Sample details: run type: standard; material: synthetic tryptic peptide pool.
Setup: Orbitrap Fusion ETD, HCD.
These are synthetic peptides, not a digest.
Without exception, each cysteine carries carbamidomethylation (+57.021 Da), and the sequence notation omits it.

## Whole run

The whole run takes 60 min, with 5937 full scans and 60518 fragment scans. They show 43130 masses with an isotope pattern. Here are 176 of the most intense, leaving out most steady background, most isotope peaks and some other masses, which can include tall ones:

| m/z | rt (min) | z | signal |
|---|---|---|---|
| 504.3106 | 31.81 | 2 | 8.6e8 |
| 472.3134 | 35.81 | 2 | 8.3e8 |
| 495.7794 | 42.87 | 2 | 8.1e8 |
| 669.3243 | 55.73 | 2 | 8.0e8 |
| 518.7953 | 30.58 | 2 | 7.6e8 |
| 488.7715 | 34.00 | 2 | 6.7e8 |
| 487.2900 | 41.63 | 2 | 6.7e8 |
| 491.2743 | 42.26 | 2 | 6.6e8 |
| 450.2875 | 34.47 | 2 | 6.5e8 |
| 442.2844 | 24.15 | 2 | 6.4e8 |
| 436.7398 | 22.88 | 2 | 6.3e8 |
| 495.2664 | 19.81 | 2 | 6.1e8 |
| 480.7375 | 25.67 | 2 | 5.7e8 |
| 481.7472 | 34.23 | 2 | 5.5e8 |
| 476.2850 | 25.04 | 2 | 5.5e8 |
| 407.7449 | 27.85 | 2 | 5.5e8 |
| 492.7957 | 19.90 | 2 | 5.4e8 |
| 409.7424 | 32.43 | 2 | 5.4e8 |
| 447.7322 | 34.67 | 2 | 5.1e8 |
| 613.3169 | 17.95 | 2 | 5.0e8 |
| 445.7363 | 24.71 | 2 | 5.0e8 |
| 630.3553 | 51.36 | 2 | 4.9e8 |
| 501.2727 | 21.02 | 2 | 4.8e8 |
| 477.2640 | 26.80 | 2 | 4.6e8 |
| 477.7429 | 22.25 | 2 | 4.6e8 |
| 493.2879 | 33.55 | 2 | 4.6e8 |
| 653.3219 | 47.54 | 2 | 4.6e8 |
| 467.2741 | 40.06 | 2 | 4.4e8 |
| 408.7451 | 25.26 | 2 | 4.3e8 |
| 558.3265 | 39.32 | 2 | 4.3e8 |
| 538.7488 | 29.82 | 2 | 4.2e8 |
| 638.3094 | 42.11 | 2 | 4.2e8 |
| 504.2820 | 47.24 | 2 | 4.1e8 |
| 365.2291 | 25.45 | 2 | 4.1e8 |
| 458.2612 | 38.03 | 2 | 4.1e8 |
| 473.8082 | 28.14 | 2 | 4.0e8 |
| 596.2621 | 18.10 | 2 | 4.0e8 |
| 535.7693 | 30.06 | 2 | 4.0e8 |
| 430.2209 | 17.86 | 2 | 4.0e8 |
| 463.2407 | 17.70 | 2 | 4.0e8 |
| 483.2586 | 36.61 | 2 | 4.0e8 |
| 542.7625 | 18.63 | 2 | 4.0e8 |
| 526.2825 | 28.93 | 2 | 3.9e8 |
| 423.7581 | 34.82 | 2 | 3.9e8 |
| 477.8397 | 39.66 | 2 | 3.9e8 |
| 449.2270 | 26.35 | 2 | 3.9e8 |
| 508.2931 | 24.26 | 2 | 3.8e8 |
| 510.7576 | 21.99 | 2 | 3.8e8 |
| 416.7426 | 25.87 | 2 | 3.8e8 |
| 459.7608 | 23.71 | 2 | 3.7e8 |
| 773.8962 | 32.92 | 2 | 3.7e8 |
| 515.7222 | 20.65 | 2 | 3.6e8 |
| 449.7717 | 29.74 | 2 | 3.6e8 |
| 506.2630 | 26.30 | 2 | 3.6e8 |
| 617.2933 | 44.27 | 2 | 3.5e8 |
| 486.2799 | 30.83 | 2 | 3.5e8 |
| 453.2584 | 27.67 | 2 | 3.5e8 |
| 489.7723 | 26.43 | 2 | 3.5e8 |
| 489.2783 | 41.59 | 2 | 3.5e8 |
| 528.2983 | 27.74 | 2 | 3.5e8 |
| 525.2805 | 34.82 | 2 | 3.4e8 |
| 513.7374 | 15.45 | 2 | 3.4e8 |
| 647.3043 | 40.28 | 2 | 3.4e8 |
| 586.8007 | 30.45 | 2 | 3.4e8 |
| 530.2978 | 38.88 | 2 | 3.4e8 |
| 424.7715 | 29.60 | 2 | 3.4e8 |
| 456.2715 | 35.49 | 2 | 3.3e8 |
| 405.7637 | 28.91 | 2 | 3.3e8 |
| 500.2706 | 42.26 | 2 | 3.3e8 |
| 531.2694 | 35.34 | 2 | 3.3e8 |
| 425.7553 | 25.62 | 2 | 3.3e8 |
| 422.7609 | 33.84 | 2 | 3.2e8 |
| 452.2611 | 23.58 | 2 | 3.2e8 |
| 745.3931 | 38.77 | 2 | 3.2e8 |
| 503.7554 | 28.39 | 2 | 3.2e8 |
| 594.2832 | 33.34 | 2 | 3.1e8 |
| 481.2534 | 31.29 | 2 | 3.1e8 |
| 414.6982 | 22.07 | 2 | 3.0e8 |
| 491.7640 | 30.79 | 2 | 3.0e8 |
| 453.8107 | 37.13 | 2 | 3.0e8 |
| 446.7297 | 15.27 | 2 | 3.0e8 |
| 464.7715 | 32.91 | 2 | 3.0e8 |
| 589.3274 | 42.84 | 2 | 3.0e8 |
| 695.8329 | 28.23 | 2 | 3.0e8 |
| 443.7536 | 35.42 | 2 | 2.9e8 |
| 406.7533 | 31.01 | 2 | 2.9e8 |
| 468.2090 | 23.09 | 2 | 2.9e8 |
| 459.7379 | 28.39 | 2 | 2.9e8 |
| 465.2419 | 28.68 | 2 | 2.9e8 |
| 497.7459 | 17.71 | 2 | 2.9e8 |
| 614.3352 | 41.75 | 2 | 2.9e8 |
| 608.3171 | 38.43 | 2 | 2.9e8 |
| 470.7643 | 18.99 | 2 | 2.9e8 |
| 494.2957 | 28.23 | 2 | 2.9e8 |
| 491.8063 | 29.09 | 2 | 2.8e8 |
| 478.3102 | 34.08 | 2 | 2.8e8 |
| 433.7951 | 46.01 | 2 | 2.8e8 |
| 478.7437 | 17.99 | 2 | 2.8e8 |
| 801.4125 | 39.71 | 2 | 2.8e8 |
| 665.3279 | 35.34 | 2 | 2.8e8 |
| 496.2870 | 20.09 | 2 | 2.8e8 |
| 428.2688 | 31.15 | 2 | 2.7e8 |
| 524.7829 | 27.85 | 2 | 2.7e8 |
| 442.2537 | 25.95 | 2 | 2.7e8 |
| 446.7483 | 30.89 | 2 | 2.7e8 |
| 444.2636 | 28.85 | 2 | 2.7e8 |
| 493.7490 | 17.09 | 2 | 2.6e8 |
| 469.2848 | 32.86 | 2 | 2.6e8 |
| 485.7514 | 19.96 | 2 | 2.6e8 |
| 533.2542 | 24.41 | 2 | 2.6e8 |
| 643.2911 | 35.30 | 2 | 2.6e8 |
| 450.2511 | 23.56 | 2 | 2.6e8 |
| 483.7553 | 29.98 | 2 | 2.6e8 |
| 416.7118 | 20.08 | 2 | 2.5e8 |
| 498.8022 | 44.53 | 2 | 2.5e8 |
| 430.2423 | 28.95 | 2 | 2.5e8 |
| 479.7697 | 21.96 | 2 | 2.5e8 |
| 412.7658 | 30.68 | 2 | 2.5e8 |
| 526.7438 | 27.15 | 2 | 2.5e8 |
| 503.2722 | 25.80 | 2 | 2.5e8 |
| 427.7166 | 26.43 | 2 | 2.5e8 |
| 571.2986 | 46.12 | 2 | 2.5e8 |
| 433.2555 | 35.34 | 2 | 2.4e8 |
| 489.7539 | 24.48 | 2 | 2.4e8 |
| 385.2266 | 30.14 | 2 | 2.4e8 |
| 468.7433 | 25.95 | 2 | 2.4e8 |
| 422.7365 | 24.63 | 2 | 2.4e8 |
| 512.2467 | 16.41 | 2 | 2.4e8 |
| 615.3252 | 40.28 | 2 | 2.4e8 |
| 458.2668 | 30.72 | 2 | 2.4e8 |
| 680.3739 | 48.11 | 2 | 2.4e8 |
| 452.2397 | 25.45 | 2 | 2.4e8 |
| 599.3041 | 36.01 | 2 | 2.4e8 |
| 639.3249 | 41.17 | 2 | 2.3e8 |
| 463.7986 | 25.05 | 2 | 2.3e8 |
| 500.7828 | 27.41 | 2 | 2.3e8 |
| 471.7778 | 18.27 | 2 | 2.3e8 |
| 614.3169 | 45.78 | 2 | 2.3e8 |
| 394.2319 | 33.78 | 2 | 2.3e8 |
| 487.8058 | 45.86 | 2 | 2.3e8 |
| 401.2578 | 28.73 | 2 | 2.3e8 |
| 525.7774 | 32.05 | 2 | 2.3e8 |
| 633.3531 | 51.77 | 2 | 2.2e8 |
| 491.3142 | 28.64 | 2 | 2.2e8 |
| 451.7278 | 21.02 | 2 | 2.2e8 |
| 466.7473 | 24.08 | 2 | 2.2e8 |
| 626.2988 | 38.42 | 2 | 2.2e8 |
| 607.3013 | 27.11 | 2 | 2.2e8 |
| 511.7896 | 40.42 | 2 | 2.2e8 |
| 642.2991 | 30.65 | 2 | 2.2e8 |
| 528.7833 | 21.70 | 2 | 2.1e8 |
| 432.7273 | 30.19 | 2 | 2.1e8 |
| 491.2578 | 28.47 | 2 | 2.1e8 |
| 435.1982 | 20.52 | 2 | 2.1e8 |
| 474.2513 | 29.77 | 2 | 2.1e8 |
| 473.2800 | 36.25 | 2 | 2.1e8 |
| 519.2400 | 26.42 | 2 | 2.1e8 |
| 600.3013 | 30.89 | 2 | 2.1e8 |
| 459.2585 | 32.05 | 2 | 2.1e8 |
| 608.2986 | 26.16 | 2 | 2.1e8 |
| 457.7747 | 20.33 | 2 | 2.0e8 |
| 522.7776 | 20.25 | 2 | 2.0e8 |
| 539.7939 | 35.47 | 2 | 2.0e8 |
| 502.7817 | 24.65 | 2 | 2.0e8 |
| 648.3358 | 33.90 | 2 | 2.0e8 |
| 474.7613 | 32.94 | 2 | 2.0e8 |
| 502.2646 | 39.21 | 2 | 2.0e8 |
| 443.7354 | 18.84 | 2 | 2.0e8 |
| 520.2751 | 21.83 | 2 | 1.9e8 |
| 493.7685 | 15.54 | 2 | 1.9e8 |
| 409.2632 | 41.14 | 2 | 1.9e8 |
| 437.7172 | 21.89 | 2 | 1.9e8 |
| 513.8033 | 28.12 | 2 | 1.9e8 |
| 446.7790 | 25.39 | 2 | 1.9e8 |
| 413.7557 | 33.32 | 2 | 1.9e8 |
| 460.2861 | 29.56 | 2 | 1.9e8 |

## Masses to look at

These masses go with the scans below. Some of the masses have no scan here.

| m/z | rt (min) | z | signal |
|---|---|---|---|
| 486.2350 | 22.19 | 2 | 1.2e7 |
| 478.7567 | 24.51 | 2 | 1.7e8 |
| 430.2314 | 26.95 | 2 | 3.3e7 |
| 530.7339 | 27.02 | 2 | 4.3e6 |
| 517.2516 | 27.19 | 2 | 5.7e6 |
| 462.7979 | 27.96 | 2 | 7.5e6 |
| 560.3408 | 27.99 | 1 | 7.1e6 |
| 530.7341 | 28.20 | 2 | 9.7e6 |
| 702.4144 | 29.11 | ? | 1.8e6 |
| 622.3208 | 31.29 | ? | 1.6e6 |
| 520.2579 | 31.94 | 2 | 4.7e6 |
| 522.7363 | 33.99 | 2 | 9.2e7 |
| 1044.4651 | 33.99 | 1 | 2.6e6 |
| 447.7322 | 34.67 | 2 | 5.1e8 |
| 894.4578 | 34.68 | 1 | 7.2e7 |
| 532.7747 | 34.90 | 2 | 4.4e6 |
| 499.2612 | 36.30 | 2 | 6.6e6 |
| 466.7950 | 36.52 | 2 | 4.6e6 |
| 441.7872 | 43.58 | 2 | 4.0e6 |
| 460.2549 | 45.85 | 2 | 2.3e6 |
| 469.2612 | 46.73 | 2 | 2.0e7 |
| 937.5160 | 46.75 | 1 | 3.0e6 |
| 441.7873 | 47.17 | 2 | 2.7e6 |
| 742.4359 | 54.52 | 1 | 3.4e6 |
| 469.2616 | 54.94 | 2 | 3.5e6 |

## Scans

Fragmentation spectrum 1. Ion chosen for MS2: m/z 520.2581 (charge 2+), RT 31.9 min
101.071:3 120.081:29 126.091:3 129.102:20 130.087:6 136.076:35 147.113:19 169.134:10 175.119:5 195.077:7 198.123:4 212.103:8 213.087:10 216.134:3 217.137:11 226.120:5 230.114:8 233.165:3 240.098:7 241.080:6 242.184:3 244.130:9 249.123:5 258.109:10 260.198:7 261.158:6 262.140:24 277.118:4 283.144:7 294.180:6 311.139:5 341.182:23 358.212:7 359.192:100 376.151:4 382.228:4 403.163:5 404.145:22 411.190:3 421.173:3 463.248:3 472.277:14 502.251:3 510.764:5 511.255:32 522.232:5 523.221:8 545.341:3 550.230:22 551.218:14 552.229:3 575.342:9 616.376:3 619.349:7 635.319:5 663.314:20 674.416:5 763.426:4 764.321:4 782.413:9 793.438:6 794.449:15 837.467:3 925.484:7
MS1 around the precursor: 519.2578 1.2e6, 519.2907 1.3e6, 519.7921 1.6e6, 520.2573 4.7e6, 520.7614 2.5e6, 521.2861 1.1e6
Best candidate: QEYFIPN(deam)K [confident, 98%]
Fragment assignments: 359.192 (y3); 136.076 (Y immonium); 511.255 (prec-H2O²⁺); 120.081 (F immonium); 262.140 (y2); 341.182 (y3-H2O); 404.145 (b3-NH3); 550.230 (b4-H2O); 663.314 (b5-H2O); 129.102 (y1-H2O); 147.113 (y1); 472.277 (y4); 551.218 (b4-NH3); 213.087 (internal PN(deam)); 258.109 (b2); 244.130 (y2-H2O); 782.413 (y6); 230.114 (a2); 358.212 (internal FIP); 283.144 (internal YF-CO); 619.349 (y5); 240.098 (b2-H2O); 130.087 (y1-NH3); 241.080 (b2-NH3); 261.158 (internal FI); 403.163 (b3-H2O); 311.139 (internal YF); 233.165 (internal FI-CO); 421.173 (b3); 101.071 (a1)

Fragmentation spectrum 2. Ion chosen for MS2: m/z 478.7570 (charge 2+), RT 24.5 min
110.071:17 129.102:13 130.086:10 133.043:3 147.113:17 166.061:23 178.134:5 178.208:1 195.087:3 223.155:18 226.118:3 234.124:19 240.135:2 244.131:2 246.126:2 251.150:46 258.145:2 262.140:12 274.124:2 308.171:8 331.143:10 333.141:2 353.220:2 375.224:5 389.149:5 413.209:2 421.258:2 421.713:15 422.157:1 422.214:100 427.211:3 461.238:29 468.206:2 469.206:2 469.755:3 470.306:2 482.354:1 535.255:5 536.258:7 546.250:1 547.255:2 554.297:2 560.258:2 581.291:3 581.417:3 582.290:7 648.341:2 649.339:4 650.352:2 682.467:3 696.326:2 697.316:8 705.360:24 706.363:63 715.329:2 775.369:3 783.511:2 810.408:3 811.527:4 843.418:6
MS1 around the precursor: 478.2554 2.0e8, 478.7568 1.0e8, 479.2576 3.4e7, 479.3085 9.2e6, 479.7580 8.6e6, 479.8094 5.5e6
Best candidate: LHGICLDK at M+1 [confident, 99%]
Fragment assignments: 422.214 (y7²⁺+i); 706.363 (y6+i); 251.150 (b2); 705.360 (y6); 223.155 (a2); 147.113 (y1); 110.071 (H immonium); 421.713 (y7²⁺); 129.102 (y1-H2O); 262.140 (y2); 130.086 (y1-NH3); 331.143 (internal GIC); 308.171 (b3); 536.258 (y4+i); 582.290 (b5+i); 375.224 (y3); 535.255 (y4); 389.149 (internal CLD); 649.339 (y5+i); 581.291 (b5); 133.043 (C(cam) immonium); 421.258 (b4); 468.206 (internal HGIC); 648.341 (y5); 244.131 (y2-H2O)

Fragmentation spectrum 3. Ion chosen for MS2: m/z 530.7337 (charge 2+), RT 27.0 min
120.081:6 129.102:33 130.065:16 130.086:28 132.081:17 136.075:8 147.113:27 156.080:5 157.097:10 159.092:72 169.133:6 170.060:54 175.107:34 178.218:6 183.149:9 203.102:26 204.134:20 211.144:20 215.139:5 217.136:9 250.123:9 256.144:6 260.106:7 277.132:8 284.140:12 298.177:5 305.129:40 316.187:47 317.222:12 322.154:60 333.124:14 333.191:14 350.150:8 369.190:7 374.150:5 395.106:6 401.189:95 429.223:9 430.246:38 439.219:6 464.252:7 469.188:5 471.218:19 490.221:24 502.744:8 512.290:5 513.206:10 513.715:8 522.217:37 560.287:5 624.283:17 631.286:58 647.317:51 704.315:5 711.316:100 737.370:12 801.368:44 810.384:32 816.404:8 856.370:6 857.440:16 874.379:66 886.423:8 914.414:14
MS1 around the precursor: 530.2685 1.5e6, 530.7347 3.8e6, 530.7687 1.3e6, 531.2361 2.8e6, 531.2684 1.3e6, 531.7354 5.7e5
Best candidate: WYSCM(ox)LGK [confident, 99%]
Fragment assignments: 711.316 (y6); 159.092 (W immonium); 874.379 (y7); 322.154 (a2); 647.317 (y6-CH4SO); 522.217 (prec-NH3²⁺); 129.102 (y1-H2O); 810.384 (y7-CH4SO); 130.086 (y1-NH3); 147.113 (y1); 204.134 (y2); 624.283 (y5); 317.222 (y3); 350.150 (b2); 136.075 (Y immonium); 464.252 (y4); 395.106 (internal SCM(ox)); 856.370 (y7-H2O); 560.287 (y5-CH4SO)

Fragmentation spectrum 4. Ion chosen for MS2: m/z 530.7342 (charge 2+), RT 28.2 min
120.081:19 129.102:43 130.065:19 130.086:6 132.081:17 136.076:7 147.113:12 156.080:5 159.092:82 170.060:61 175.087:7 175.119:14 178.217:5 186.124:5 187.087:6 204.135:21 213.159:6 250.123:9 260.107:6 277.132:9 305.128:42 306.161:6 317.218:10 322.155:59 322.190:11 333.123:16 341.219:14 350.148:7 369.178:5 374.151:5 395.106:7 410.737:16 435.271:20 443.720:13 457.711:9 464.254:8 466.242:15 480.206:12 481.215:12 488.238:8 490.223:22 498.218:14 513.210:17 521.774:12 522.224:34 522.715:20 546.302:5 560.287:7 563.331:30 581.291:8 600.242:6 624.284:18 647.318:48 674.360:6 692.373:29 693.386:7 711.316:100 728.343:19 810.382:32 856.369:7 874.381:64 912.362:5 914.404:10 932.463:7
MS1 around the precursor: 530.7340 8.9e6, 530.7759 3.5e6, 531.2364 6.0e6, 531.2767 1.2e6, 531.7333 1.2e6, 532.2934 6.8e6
Same precursor as scan 3. Recurring here: that scan's b2, y1, y2, y3, y4, y5, y6 and y7.
Best candidate: WYSCM(ox)LGK [confident, 99%]
Fragment assignments: 711.316 (y6); 159.092 (W immonium); 874.381 (y7); 322.155 (a2); 647.318 (y6-CH4SO); 129.102 (y1-H2O); 522.224 (prec-NH3²⁺); 810.382 (y7-CH4SO); 204.135 (y2); 624.284 (y5); 147.113 (y1); 317.218 (y3); 464.254 (y4); 856.369 (y7-H2O); 395.106 (internal SCM(ox)); 350.148 (b2); 136.076 (Y immonium); 560.287 (y5-CH4SO); 130.086 (y1-NH3); 186.124 (y2-H2O)

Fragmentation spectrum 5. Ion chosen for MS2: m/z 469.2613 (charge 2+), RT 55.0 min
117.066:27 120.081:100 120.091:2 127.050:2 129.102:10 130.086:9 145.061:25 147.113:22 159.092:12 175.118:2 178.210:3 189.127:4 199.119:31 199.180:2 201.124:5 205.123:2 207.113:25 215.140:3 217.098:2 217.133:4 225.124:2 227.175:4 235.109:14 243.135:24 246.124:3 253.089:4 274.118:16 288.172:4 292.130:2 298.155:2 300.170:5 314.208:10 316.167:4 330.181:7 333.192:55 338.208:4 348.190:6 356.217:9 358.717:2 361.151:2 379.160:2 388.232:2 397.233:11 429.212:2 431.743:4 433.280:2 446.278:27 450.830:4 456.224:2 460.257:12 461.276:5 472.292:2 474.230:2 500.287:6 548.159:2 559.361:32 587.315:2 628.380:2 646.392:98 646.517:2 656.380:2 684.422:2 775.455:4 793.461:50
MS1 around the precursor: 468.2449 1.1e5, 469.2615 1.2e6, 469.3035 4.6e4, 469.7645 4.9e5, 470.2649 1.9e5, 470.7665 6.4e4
Best candidate: GSFSLLWK [confident, 99%]
Fragment assignments: 120.081 (F immonium); 646.392 (y5); 333.192 (y2); 793.461 (y6); 559.361 (y4); 446.278 (y3); 117.066 (a2); 145.061 (b2); 207.113 (internal SF-CO); 147.113 (y1); 274.118 (b3-H2O); 235.109 (internal SF); 460.257 (prec-H2O²⁺); 159.092 (W immonium); 397.233 (y6²⁺); 129.102 (y1-H2O); 314.208 (internal SLL); 130.086 (y1-NH3); 330.181 (internal FSL-H2O); 348.190 (internal FSL); 500.287 (internal SLLW); 300.170 (internal LW); 201.124 (internal SL); 461.276 (internal FSLL); 431.743 (y7-H2O²⁺); 316.167 (y2-NH3); 775.455 (y6-H2O); 227.175 (internal LL); 361.151 (b4-H2O); 388.232 (y6-H2O²⁺); 199.180 (internal LL-CO); 628.380 (y5-H2O); 217.098 (internal SF-H2O); 379.160 (b4); 474.230 (b5-H2O); 127.050 (b2-H2O); 292.130 (b3); 587.315 (b6-H2O)

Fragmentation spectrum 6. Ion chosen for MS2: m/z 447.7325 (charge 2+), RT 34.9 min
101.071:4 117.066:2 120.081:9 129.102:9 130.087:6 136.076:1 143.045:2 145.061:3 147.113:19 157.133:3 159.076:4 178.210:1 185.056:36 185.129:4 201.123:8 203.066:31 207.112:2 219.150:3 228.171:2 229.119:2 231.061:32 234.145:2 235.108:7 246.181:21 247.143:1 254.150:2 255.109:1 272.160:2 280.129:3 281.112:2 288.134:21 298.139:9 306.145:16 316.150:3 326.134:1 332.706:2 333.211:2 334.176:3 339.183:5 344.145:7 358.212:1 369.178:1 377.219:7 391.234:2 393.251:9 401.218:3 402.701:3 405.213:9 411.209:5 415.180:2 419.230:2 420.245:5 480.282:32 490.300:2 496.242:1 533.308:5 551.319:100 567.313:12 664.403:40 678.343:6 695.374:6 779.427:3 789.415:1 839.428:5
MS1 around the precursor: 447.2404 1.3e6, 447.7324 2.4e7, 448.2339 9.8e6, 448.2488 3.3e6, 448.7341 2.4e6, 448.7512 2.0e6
Best candidate: DDIASFVK [confident, 99%]
Fragment assignments: 551.319 (y5); 664.403 (y6); 480.282 (y4); 231.061 (b2); 203.066 (a2); 288.134 (internal ASF-H2O); 246.181 (y2); 147.113 (y1); 306.145 (internal ASF); 393.251 (y3); 405.213 (internal ASFV); 120.081 (F immonium); 129.102 (y1-H2O); 201.123 (internal DI-CO); 235.108 (internal SF); 344.145 (b3); 130.087 (y1-NH3); 533.308 (y5-H2O); 159.076 (internal AS); 185.129 (internal IA); 334.176 (internal SFV); 219.150 (internal FV-CO); 316.150 (a3); 779.427 (y7); 157.133 (internal IA-CO); 272.160 (internal IAS); 228.171 (y2-H2O); 419.230 (internal IASF); 207.112 (internal SF-CO); 229.119 (internal DI); 415.180 (b4); 332.706 (y6²⁺); 254.150 (internal IAS-H2O); 247.143 (internal FV); 326.134 (b3-H2O)

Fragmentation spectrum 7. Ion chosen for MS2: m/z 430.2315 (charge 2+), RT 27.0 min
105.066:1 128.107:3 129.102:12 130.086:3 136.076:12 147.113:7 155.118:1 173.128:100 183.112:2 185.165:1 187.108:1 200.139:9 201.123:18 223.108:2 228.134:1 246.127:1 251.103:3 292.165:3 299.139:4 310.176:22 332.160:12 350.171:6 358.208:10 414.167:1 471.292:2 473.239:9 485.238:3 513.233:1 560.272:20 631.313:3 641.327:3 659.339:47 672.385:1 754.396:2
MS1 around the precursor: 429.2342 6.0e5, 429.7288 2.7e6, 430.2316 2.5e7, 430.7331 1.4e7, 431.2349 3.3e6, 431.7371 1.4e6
Best candidate: NLCLPGGK at M+1 [probable, 85%]
Fragment assignments: 129.102 (y1-H2O); 358.208 (y4); 200.139 (a2); 147.113 (y1); 130.086 (y1-NH3); 471.292 (y5); 187.108 (y2-NH3); 228.134 (b2)

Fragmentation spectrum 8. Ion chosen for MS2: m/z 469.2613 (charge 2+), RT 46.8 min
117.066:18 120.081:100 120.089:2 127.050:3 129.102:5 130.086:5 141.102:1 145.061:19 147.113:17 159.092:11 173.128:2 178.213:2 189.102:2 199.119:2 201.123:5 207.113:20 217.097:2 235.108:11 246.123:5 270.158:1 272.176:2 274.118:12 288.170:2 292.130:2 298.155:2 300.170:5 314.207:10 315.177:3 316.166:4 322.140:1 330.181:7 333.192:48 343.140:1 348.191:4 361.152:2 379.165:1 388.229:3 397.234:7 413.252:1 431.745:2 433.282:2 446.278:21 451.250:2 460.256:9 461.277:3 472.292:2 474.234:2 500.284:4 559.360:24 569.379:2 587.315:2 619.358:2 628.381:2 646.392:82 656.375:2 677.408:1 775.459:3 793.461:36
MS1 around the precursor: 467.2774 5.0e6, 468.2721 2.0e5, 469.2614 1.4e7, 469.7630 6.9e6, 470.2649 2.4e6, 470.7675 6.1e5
Same precursor as scan 5, but 8 min earlier. Shared peaks include that scan's b4, y1, y2, y3, y4, y5, y6 and y6²⁺.
Best candidate: GSFSLLWK [confident, 99%]
Fragment assignments: 120.081 (F immonium); 646.392 (y5); 333.192 (y2); 793.461 (y6); 559.360 (y4); 446.278 (y3); 207.113 (internal SF-CO); 145.061 (b2); 117.066 (a2); 147.113 (y1); 274.118 (b3-H2O); 159.092 (W immonium); 235.108 (internal SF); 314.207 (internal SLL); 460.256 (prec-H2O²⁺); 330.181 (internal FSL-H2O); 397.234 (y6²⁺); 300.170 (internal LW); 130.086 (y1-NH3); 129.102 (y1-H2O); 201.123 (internal SL); 348.191 (internal FSL); 500.284 (internal SLLW); 316.166 (y2-NH3); 461.277 (internal FSLL); 127.050 (b2-H2O); 388.229 (y6-H2O²⁺); 628.381 (y5-H2O); 361.152 (b4-H2O); 272.176 (internal LW-CO); 431.745 (y7-H2O²⁺); 587.315 (b6-H2O); 474.234 (b5-H2O); 173.128 (internal SL-CO); 217.097 (internal SF-H2O); 292.130 (b3); 322.140 (internal SFS); 413.252 (internal LLW); 379.165 (b4)

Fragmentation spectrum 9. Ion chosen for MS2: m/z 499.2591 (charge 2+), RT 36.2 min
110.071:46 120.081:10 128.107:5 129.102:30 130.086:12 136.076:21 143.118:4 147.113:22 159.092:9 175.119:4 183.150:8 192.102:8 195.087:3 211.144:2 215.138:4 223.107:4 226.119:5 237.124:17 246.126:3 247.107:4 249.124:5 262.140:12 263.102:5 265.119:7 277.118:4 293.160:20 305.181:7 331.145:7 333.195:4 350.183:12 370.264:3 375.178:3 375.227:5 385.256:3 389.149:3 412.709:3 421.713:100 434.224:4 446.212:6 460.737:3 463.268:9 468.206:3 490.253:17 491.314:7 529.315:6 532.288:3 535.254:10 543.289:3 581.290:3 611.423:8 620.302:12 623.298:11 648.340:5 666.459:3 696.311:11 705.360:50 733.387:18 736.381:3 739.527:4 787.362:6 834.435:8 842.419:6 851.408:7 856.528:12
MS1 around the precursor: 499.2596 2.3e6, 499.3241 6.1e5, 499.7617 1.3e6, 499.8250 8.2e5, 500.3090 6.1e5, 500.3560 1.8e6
Best candidate: (ac)-LHGICLDK [probable, 85%]
Fragment assignments: 421.713 (y7²⁺); 705.360 (y6); 110.071 (H immonium); 129.102 (y1-H2O); 147.113 (y1); 293.160 (b2); 490.253 (prec-H2O²⁺); 130.086 (y1-NH3); 350.183 (b3); 262.140 (y2); 623.298 (b5); 535.254 (y4); 463.268 (b4); 331.145 (internal GIC); 851.408 (b7); 842.419 (y7); 128.107 (a1); 648.340 (y5); 375.227 (y3); 389.149 (internal CLD); 468.206 (internal HGIC); 412.709 (y7-H2O²⁺); 736.381 (b6); 195.087 (internal HG)

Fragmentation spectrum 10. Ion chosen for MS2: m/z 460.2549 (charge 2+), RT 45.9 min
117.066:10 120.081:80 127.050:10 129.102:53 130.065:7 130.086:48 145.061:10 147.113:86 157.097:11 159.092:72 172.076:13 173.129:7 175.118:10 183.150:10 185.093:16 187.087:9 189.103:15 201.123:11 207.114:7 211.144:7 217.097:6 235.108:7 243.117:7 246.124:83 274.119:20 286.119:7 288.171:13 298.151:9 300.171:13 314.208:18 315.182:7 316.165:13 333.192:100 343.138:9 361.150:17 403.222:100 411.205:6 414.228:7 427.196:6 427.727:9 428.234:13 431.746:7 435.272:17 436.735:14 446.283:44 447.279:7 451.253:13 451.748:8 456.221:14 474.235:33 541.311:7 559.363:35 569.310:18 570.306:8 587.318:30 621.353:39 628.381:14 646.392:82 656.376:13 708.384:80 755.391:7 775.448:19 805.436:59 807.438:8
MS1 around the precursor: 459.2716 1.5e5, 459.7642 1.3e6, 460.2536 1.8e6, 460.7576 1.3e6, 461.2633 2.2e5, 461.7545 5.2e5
Against scan 5, this peptide measures about 18.01 Da lighter. Shared peaks include scan 5's b2, y1, y2, y3 and y4. Shifted by that mass: that scan's b4 to 361.150, y5 to 628.381, y6 to 775.448.
Best candidate: GSFS(-h2o)LLWK [likely, 80%]
Fragment assignments: 333.192 (y2); 147.113 (y1); 120.081 (F immonium); 159.092 (W immonium); 129.102 (y1-H2O); 130.086 (y1-NH3); 446.283 (y3); 559.363 (y4); 474.235 (b5); 587.318 (b6); 274.119 (b3-H2O); 775.448 (y6); 569.310 (b6-H2O); 361.150 (b4); 189.103 (internal FS(-h2o)-CO); 456.221 (b5-H2O); 628.381 (y5); 316.165 (y2-NH3); 451.253 (prec-H2O²⁺); 300.171 (internal LW); 127.050 (b2-H2O); 145.061 (b2); 117.066 (a2); 343.138 (b4-H2O); 451.748 (prec-NH3²⁺); 315.182 (y2-H2O); 755.391 (b7-H2O); 431.746 (y7²⁺); 207.114 (internal SF-CO); 235.108 (internal SF); 217.097 (internal FS(-h2o))

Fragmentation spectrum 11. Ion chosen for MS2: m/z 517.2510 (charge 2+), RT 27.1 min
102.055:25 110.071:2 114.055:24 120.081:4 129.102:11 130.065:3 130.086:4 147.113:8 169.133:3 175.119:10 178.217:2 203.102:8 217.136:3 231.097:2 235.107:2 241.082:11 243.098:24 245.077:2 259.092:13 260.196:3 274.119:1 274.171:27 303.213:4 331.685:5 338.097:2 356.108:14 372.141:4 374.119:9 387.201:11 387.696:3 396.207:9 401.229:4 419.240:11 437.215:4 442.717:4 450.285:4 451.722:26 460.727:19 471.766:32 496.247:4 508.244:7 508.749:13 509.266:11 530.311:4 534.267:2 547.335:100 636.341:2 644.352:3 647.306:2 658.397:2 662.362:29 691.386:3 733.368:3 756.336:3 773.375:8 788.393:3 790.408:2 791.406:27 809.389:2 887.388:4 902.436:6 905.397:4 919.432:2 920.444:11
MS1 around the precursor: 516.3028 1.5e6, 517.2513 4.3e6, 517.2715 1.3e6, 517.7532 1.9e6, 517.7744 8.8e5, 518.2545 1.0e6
Best candidate: (ac)-AEEDPFRK [probable, 85%]
Fragment assignments: 547.335 (y4); 662.362 (y5); 274.171 (y4²⁺); 791.406 (y6); 451.722 (y7-H2O²⁺); 102.055 (E immonium); 114.055 (b1); 243.098 (b2); 460.727 (y7²⁺); 356.108 (internal EED-H2O); 259.092 (internal EE); 241.082 (internal EE-H2O); 129.102 (y1-H2O); 387.201 (y6-H2O²⁺); 920.444 (y7); 396.207 (y6²⁺); 374.119 (internal EED); 147.113 (y1); 508.244 (prec-H2O²⁺); 902.436 (y7-H2O); 331.685 (y5²⁺); 372.141 (b3); 130.086 (y1-NH3); 887.388 (b7); 120.081 (F immonium); 450.285 (y3); 303.213 (y2); 401.229 (internal PFR); 530.311 (y4-NH3); 644.352 (y5-H2O); 387.696 (y6-NH3²⁺); 231.097 (internal EE-CO); 245.077 (internal ED)

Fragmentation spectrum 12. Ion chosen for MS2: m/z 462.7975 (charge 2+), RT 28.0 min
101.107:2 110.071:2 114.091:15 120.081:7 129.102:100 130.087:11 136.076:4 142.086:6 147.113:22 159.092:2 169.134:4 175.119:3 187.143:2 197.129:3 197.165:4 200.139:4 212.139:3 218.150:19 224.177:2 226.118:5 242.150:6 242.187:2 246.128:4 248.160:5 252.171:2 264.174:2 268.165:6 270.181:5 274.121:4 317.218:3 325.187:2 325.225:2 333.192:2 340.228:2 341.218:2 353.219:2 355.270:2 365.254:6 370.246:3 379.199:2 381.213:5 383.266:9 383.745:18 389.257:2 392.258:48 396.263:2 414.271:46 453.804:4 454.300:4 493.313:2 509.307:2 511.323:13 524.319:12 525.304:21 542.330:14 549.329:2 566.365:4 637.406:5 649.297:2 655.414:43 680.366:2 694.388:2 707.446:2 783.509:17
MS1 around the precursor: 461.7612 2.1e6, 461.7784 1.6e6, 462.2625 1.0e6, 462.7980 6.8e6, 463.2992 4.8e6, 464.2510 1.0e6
Best candidate: (ac)-VKIQPVAK [probable, 85%]
Fragment assignments: 129.102 (y1-H2O); 392.258 (y7²⁺); 414.271 (y4); 655.414 (y6); 147.113 (y1); 525.304 (y5-NH3); 218.150 (y2); 383.745 (y7-NH3²⁺); 783.509 (y7); 114.091 (a1); 542.330 (y5); 511.323 (b4); 130.087 (y1-NH3); 383.266 (b3); 142.086 (b1); 365.254 (b3-H2O); 268.165 (internal PVA); 242.150 (internal IQ); 270.181 (b2); 226.118 (internal QP); 200.139 (y2-H2O); 169.134 (internal PV-CO); 370.246 (internal KIQ); 197.129 (internal PV); 317.218 (y3); 325.187 (internal QPV); 707.446 (b6); 493.313 (b4-H2O); 252.171 (b2-H2O); 396.263 (y4-H2O); 101.107 (K immonium); 355.270 (a3); 242.187 (a2)

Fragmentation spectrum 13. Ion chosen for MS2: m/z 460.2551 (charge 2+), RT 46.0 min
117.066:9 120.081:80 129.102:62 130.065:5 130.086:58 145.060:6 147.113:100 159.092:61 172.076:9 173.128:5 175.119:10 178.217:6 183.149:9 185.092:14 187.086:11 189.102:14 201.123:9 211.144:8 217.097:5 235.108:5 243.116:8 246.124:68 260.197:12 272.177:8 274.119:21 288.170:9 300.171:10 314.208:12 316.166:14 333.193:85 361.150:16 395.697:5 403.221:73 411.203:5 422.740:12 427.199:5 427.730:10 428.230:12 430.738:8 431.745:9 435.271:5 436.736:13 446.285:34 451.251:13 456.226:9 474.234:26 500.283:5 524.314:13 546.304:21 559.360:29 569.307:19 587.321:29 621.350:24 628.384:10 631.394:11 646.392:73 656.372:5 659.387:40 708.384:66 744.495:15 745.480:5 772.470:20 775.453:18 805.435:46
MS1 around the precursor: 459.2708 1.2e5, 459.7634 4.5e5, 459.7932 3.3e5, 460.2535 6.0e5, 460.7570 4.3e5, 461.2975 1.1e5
Compared with scan 5, the neutral mass is about 18.01 Da lighter. Shared peaks include scan 5's b2, y1, y2 and y4. Moved by the same mass: that scan's b4 to 361.150, y5 to 628.384, y6 to 775.453.
Best candidate: GSFS(-h2o)LLWK [likely, 70%] or GS(-h2o)FSLLWK [unlikely, 10%]
The fragments leave the site open.
Fragment assignments for the first candidate: 147.113 (y1); 333.193 (y2); 120.081 (F immonium); 129.102 (y1-H2O); 159.092 (W immonium); 130.086 (y1-NH3); 587.321 (b6); 559.360 (y4); 474.234 (b5); 274.119 (b3-H2O); 569.307 (b6-H2O); 775.453 (y6); 361.150 (b4); 316.166 (y2-NH3); 189.102 (internal FS(-h2o)-CO); 451.251 (prec-H2O²⁺); 422.740 (y7-H2O²⁺); 300.171 (internal LW); 628.384 (y5); 117.066 (a2); 431.745 (y7²⁺); 456.226 (b5-H2O); 272.177 (internal LW-CO); 145.060 (b2); 217.097 (internal FS(-h2o)); 235.108 (internal SF)

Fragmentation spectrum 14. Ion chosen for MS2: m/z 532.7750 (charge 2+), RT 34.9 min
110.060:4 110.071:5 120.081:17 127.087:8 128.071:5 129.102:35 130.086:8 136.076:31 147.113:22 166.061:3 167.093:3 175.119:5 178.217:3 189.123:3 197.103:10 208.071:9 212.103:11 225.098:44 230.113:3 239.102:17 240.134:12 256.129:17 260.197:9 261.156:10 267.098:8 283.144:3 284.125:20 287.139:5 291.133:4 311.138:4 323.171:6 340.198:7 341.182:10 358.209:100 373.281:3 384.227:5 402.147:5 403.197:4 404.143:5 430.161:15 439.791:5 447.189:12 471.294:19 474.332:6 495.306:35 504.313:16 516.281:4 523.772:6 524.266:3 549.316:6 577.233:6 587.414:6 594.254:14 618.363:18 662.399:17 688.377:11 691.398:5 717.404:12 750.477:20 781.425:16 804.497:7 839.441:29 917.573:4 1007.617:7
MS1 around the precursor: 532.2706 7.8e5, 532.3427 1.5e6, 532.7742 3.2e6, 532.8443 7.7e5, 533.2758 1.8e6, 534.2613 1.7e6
Best candidate: (+26)-QEYFIPNK [probable, 85%]
Fragment assignments: 358.209 (y3); 129.102 (y1-H2O); 136.076 (Y immonium); 147.113 (y1); 284.125 (b2); 471.294 (y4); 618.363 (y5); 120.081 (F immonium); 256.129 (a2); 781.425 (y6); 430.161 (b3-NH3); 594.254 (b4); 447.189 (b3); 212.103 (internal PN); 261.156 (y2); 341.182 (y3-NH3); 130.086 (y1-NH3); 267.098 (b2-NH3); 127.087 (a1); 340.198 (y3-H2O); 577.233 (b4-NH3); 523.772 (prec-H2O²⁺); 311.138 (internal YF); 524.266 (prec-NH3²⁺); 283.144 (internal YF-CO)

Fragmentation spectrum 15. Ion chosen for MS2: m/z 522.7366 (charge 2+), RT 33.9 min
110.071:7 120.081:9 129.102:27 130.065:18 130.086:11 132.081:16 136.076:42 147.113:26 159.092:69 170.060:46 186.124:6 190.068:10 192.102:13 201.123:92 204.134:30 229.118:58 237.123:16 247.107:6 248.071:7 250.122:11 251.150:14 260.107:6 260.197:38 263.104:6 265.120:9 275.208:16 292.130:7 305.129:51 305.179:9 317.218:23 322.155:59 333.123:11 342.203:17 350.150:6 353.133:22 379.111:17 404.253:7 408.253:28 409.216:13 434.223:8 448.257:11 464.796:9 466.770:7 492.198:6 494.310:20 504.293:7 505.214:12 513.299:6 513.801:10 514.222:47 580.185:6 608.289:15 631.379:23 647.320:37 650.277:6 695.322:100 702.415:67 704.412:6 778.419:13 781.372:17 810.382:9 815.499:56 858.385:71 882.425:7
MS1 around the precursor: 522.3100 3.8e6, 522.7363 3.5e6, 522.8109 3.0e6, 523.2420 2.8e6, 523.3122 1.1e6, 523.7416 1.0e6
Relative to scan 3, this peptide measures about 15.99 Da lighter. The peaks in common include scan 3's b2, y1, y2 and y3. Moved by the same mass: that scan's y4 to 448.257, y5 to 608.289, y6 to 695.322, y7 to 858.385.
Best candidate: WYSCMLGK [confident, 99%]
Fragment assignments: 695.322 (y6); 858.385 (y7); 159.092 (W immonium); 322.155 (a2); 514.222 (prec-NH3²⁺); 136.076 (Y immonium); 204.134 (y2); 129.102 (y1-H2O); 147.113 (y1); 317.218 (y3); 379.111 (internal SCM); 608.289 (y5); 448.257 (y4); 130.086 (y1-NH3); 350.150 (b2); 186.124 (y2-H2O); 492.198 (internal SCML)

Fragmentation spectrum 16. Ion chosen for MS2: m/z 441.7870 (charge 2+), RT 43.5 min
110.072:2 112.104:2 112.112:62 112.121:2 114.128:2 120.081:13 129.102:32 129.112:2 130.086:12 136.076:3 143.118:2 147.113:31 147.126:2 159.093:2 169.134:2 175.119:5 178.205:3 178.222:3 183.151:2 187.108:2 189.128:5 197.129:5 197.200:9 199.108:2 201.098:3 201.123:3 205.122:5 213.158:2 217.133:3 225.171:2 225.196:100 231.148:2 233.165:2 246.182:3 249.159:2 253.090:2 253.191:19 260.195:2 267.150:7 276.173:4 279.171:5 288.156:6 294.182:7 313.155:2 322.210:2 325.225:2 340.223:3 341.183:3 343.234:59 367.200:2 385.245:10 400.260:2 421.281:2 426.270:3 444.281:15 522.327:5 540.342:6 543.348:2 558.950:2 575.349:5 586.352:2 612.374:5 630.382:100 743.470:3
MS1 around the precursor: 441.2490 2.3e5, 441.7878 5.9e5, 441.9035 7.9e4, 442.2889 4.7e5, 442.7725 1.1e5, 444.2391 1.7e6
Best candidate: (+26)-IISVTPVK [probable, 85%]
Fragment assignments: 225.196 (a2); 630.382 (y6); 112.112 (a1); 343.234 (y3); 129.102 (y1-H2O); 147.113 (y1); 253.191 (b2); 444.281 (y4); 130.086 (y1-NH3); 540.342 (b5); 288.156 (internal SVT); 522.327 (b5-H2O); 197.129 (internal PV); 612.374 (y6-H2O); 743.470 (y7); 201.123 (internal IS); 340.223 (b3); 246.182 (y2); 426.270 (y4-H2O); 169.134 (internal PV-CO); 421.281 (b4-H2O); 543.348 (y5); 325.225 (y3-H2O); 187.108 (internal SV); 322.210 (b3-H2O); 199.108 (internal TP)

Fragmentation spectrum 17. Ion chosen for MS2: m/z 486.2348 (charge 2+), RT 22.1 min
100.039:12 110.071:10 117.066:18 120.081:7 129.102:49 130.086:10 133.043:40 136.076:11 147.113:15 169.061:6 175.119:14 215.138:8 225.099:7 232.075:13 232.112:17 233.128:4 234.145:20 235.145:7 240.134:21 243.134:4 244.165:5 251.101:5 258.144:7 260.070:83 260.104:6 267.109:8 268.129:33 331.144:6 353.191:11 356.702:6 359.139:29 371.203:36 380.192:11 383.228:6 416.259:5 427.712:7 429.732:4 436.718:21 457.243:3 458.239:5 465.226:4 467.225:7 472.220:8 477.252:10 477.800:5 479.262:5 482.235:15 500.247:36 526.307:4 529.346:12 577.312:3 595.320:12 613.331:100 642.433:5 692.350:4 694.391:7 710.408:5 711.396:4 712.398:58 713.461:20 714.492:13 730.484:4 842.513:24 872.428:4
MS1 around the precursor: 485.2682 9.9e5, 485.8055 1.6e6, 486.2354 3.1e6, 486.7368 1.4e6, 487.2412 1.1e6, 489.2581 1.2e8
Best candidate: (ac)-GCVLEHSK [probable, 90%]
Fragment assignments: 613.331 (y5); 260.070 (b2); 712.398 (y6); 129.102 (y1-H2O); 133.043 (C(cam) immonium); 371.203 (y3); 500.247 (y4); 359.139 (b3); 436.718 (y7²⁺); 234.145 (y2); 482.235 (y4-H2O); 147.113 (y1); 232.075 (a2); 100.039 (b1); 595.320 (y5-H2O); 380.192 (internal LEH); 353.191 (y3-H2O); 110.071 (H immonium); 130.086 (y1-NH3); 472.220 (b4); 267.109 (internal EH); 215.138 (internal LE-CO); 225.099 (internal HS); 694.391 (y6-H2O); 467.225 (internal LEHS); 427.712 (y7-H2O²⁺); 331.144 (a3); 356.702 (y6²⁺); 479.262 (internal VLEH); 872.428 (y7); 243.134 (internal LE)

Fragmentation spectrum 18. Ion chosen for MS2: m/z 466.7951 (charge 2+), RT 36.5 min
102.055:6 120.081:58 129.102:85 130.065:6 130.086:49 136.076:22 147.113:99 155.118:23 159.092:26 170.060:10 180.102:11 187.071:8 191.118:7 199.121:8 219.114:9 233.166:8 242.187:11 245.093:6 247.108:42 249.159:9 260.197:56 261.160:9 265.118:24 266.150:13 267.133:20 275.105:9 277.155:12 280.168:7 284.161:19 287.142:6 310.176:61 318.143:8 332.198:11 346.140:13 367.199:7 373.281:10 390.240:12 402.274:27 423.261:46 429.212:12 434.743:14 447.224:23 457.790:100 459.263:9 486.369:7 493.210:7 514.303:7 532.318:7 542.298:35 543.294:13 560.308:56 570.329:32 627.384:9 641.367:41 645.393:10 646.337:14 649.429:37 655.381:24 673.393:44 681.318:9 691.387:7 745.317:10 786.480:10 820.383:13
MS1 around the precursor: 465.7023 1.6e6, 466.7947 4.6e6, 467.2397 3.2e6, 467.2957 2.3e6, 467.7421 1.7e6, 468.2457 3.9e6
Best candidate: (+26)-KELYLLK [possible, 60%] or (+26)-KEYLLLK [unlikely, 30%]
These differ by one swap of neighbours.
Fragment assignments for the first candidate: 457.790 (prec-H2O²⁺); 147.113 (y1); 129.102 (y1-H2O); 560.308 (b4); 260.197 (y2); 130.086 (y1-NH3); 673.393 (b5); 649.429 (y5); 542.298 (b4-H2O); 655.381 (b5-H2O); 155.118 (b1); 136.076 (Y immonium); 267.133 (b2-NH3); 284.161 (b2); 266.150 (b2-H2O); 277.155 (internal LY); 390.240 (internal LYL); 242.187 (y2-H2O); 645.393 (a5); 373.281 (y3); 786.480 (b6); 249.159 (internal LY-CO); 102.055 (E immonium)

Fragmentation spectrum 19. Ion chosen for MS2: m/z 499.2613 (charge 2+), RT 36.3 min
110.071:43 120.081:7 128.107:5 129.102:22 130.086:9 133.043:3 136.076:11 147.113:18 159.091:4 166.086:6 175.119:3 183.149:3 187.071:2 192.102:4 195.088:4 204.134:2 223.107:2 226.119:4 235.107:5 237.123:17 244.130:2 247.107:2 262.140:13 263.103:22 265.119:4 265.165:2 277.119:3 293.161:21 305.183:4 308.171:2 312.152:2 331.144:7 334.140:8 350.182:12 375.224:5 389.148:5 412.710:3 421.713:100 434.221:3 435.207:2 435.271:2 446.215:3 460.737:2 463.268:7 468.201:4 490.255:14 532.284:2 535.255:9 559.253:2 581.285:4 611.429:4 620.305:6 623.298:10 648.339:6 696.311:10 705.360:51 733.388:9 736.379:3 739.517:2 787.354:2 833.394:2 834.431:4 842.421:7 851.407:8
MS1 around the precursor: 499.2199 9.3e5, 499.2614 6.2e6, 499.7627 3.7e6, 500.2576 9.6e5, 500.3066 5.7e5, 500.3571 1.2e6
The same precursor as scan 9 and at about the same time. Recurring here: scan 9's y1, y2, y3, y4, y5, y6, y7 and y7²⁺.
Best candidate: (ac)-LHGICLDK [probable, 90%]
Fragment assignments: 421.713 (y7²⁺); 705.360 (y6); 110.071 (H immonium); 129.102 (y1-H2O); 293.161 (b2); 147.113 (y1); 490.255 (prec-H2O²⁺); 262.140 (y2); 350.182 (b3); 623.298 (b5); 130.086 (y1-NH3); 535.255 (y4); 851.407 (b7); 463.268 (b4); 842.421 (y7); 331.144 (internal GIC); 648.339 (y5); 128.107 (a1); 375.224 (y3); 389.148 (internal CLD); 468.201 (internal HGIC); 195.088 (internal HG); 736.379 (b6); 412.710 (y7-H2O²⁺); 133.043 (C(cam) immonium); 244.130 (y2-H2O); 308.171 (internal HGI); 265.165 (a2); 312.152 (b5²⁺); 833.394 (b7-H2O); 435.271 (a4)

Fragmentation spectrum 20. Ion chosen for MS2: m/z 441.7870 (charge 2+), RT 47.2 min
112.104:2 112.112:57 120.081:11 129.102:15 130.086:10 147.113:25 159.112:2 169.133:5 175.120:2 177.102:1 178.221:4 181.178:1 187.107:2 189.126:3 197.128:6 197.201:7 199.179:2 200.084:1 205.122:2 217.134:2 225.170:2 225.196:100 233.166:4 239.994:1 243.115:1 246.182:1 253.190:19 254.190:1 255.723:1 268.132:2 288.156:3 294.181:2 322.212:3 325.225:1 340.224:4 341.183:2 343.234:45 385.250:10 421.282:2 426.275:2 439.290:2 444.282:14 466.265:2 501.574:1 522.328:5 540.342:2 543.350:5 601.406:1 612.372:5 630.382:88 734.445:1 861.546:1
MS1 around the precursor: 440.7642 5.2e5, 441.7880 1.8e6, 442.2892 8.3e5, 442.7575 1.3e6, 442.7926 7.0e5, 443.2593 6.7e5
The same precursor as scan 16, but 4 min later. The peaks in common include that scan's b3, b5, y1, y2, y3, y4, y5 and y6.
Best candidate: (+26)-IISVTPVK [likely, 80%]
Fragment assignments: 225.196 (a2); 630.382 (y6); 112.112 (a1); 343.234 (y3); 147.113 (y1); 253.190 (b2); 129.102 (y1-H2O); 444.282 (y4); 130.086 (y1-NH3); 197.128 (internal PV); 612.372 (y6-H2O); 522.328 (b5-H2O); 169.133 (internal PV-CO); 543.350 (y5); 340.224 (b3); 322.212 (b3-H2O); 288.156 (internal SVT); 540.342 (b5); 187.107 (internal SV); 439.290 (b4); 426.275 (y4-H2O); 421.282 (b4-H2O); 159.112 (internal SV-CO); 325.225 (y3-H2O); 246.182 (y2)

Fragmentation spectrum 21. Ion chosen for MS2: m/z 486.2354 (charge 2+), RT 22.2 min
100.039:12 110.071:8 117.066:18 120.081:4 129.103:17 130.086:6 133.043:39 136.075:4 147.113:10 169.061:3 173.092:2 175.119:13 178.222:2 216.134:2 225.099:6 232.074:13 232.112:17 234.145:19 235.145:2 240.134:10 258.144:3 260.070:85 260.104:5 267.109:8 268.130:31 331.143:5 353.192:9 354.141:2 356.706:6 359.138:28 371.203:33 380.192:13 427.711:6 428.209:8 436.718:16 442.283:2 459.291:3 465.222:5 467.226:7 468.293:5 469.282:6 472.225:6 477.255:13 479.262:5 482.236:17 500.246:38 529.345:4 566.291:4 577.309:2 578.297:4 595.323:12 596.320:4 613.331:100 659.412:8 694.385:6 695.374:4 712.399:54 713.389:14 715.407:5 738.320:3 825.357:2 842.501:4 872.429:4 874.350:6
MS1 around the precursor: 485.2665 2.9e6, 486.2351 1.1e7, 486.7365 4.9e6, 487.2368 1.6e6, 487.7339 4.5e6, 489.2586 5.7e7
Same precursor as scan 17 and at about the same time. Shared peaks include that scan's y2, y3, y4, y5, y6, y6²⁺, y7 and y7²⁺.
Best candidate: (ac)-GCVLEHSK [probable, 90%]
Fragment assignments: 613.331 (y5); 260.070 (b2); 712.399 (y6); 133.043 (C(cam) immonium); 500.246 (y4); 371.203 (y3); 359.138 (b3); 234.145 (y2); 129.103 (y1-H2O); 482.236 (y4-H2O); 436.718 (y7²⁺); 380.192 (internal LEH); 232.074 (a2); 100.039 (b1); 595.323 (y5-H2O); 147.113 (y1); 353.192 (y3-H2O); 110.071 (H immonium); 267.109 (internal EH); 428.209 (y7-NH3²⁺); 467.226 (internal LEHS); 225.099 (internal HS); 356.706 (y6²⁺); 130.086 (y1-NH3); 472.225 (b4); 694.385 (y6-H2O); 427.711 (y7-H2O²⁺); 331.143 (a3); 479.262 (internal VLEH); 872.429 (y7); 695.374 (y6-NH3); 738.320 (b6); 354.141 (internal EHS); 825.357 (b7); 216.134 (y2-H2O)

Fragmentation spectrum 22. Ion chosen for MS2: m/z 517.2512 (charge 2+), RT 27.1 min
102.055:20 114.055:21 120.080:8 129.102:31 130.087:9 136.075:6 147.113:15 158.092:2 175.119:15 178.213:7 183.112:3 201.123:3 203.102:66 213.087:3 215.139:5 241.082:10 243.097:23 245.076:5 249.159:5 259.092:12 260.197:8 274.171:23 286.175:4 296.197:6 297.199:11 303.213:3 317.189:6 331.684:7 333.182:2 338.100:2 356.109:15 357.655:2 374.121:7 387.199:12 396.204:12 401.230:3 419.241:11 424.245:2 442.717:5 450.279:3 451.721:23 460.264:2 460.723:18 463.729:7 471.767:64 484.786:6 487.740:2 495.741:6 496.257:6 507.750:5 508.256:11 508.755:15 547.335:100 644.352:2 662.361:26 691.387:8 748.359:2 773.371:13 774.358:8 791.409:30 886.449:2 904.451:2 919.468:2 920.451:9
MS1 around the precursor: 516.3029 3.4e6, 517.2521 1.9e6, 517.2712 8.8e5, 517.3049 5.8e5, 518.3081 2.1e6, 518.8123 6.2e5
Same precursor as scan 11 and at about the same time. Shared peaks include scan 11's y4, y4²⁺, y5, y5²⁺, y6, y6²⁺, y7 and y7²⁺.
Best candidate: (ac)-AEEDPFRK [probable, 90%]
Fragment assignments: 547.335 (y4); 129.102 (y1-H2O); 791.409 (y6); 662.361 (y5); 243.097 (b2); 451.721 (y7-H2O²⁺); 274.171 (y4²⁺); 114.055 (b1); 102.055 (E immonium); 460.723 (y7²⁺); 147.113 (y1); 356.109 (internal EED-H2O); 387.199 (y6-H2O²⁺); 396.204 (y6²⁺); 259.092 (internal EE); 241.082 (internal EE-H2O); 130.087 (y1-NH3); 920.451 (y7); 120.080 (F immonium); 374.121 (internal EED); 331.684 (y5²⁺); 245.076 (internal ED); 303.213 (y2); 401.230 (internal PFR); 450.279 (y3); 213.087 (internal DP); 644.352 (y5-H2O)

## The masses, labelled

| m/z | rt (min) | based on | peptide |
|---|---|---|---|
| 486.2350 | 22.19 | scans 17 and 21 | (ac)-GCVLEHSK |
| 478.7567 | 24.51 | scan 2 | LHGICLDK at M+1 |
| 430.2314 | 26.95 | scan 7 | NLCLPGGK at M+1 |
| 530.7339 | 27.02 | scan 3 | WYSCM(ox)LGK |
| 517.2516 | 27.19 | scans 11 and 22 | (ac)-AEEDPFRK |
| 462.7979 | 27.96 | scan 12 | (ac)-VKIQPVAK |
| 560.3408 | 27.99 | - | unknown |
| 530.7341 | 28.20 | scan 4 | WYSCM(ox)LGK |
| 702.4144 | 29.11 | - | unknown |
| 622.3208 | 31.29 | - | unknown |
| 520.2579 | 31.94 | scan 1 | QEYFIPN(deam)K |
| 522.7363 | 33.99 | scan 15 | WYSCMLGK |
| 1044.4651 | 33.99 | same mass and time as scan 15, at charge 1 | WYSCMLGK |
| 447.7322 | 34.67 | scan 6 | DDIASFVK |
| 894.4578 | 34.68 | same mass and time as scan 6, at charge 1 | DDIASFVK |
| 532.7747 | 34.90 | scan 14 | (+26)-QEYFIPNK |
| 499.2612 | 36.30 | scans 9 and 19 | (ac)-LHGICLDK |
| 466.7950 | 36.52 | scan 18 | (+26)-KELYLLK (uncertain) |
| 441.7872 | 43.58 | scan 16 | (+26)-IISVTPVK |
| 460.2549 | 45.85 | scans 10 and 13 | GSFS(-h2o)LLWK (uncertain) |
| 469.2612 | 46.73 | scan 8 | GSFSLLWK |
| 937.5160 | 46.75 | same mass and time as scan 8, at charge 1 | GSFSLLWK |
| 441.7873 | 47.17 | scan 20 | (+26)-IISVTPVK (uncertain) |
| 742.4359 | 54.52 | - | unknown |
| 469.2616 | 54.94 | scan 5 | GSFSLLWK |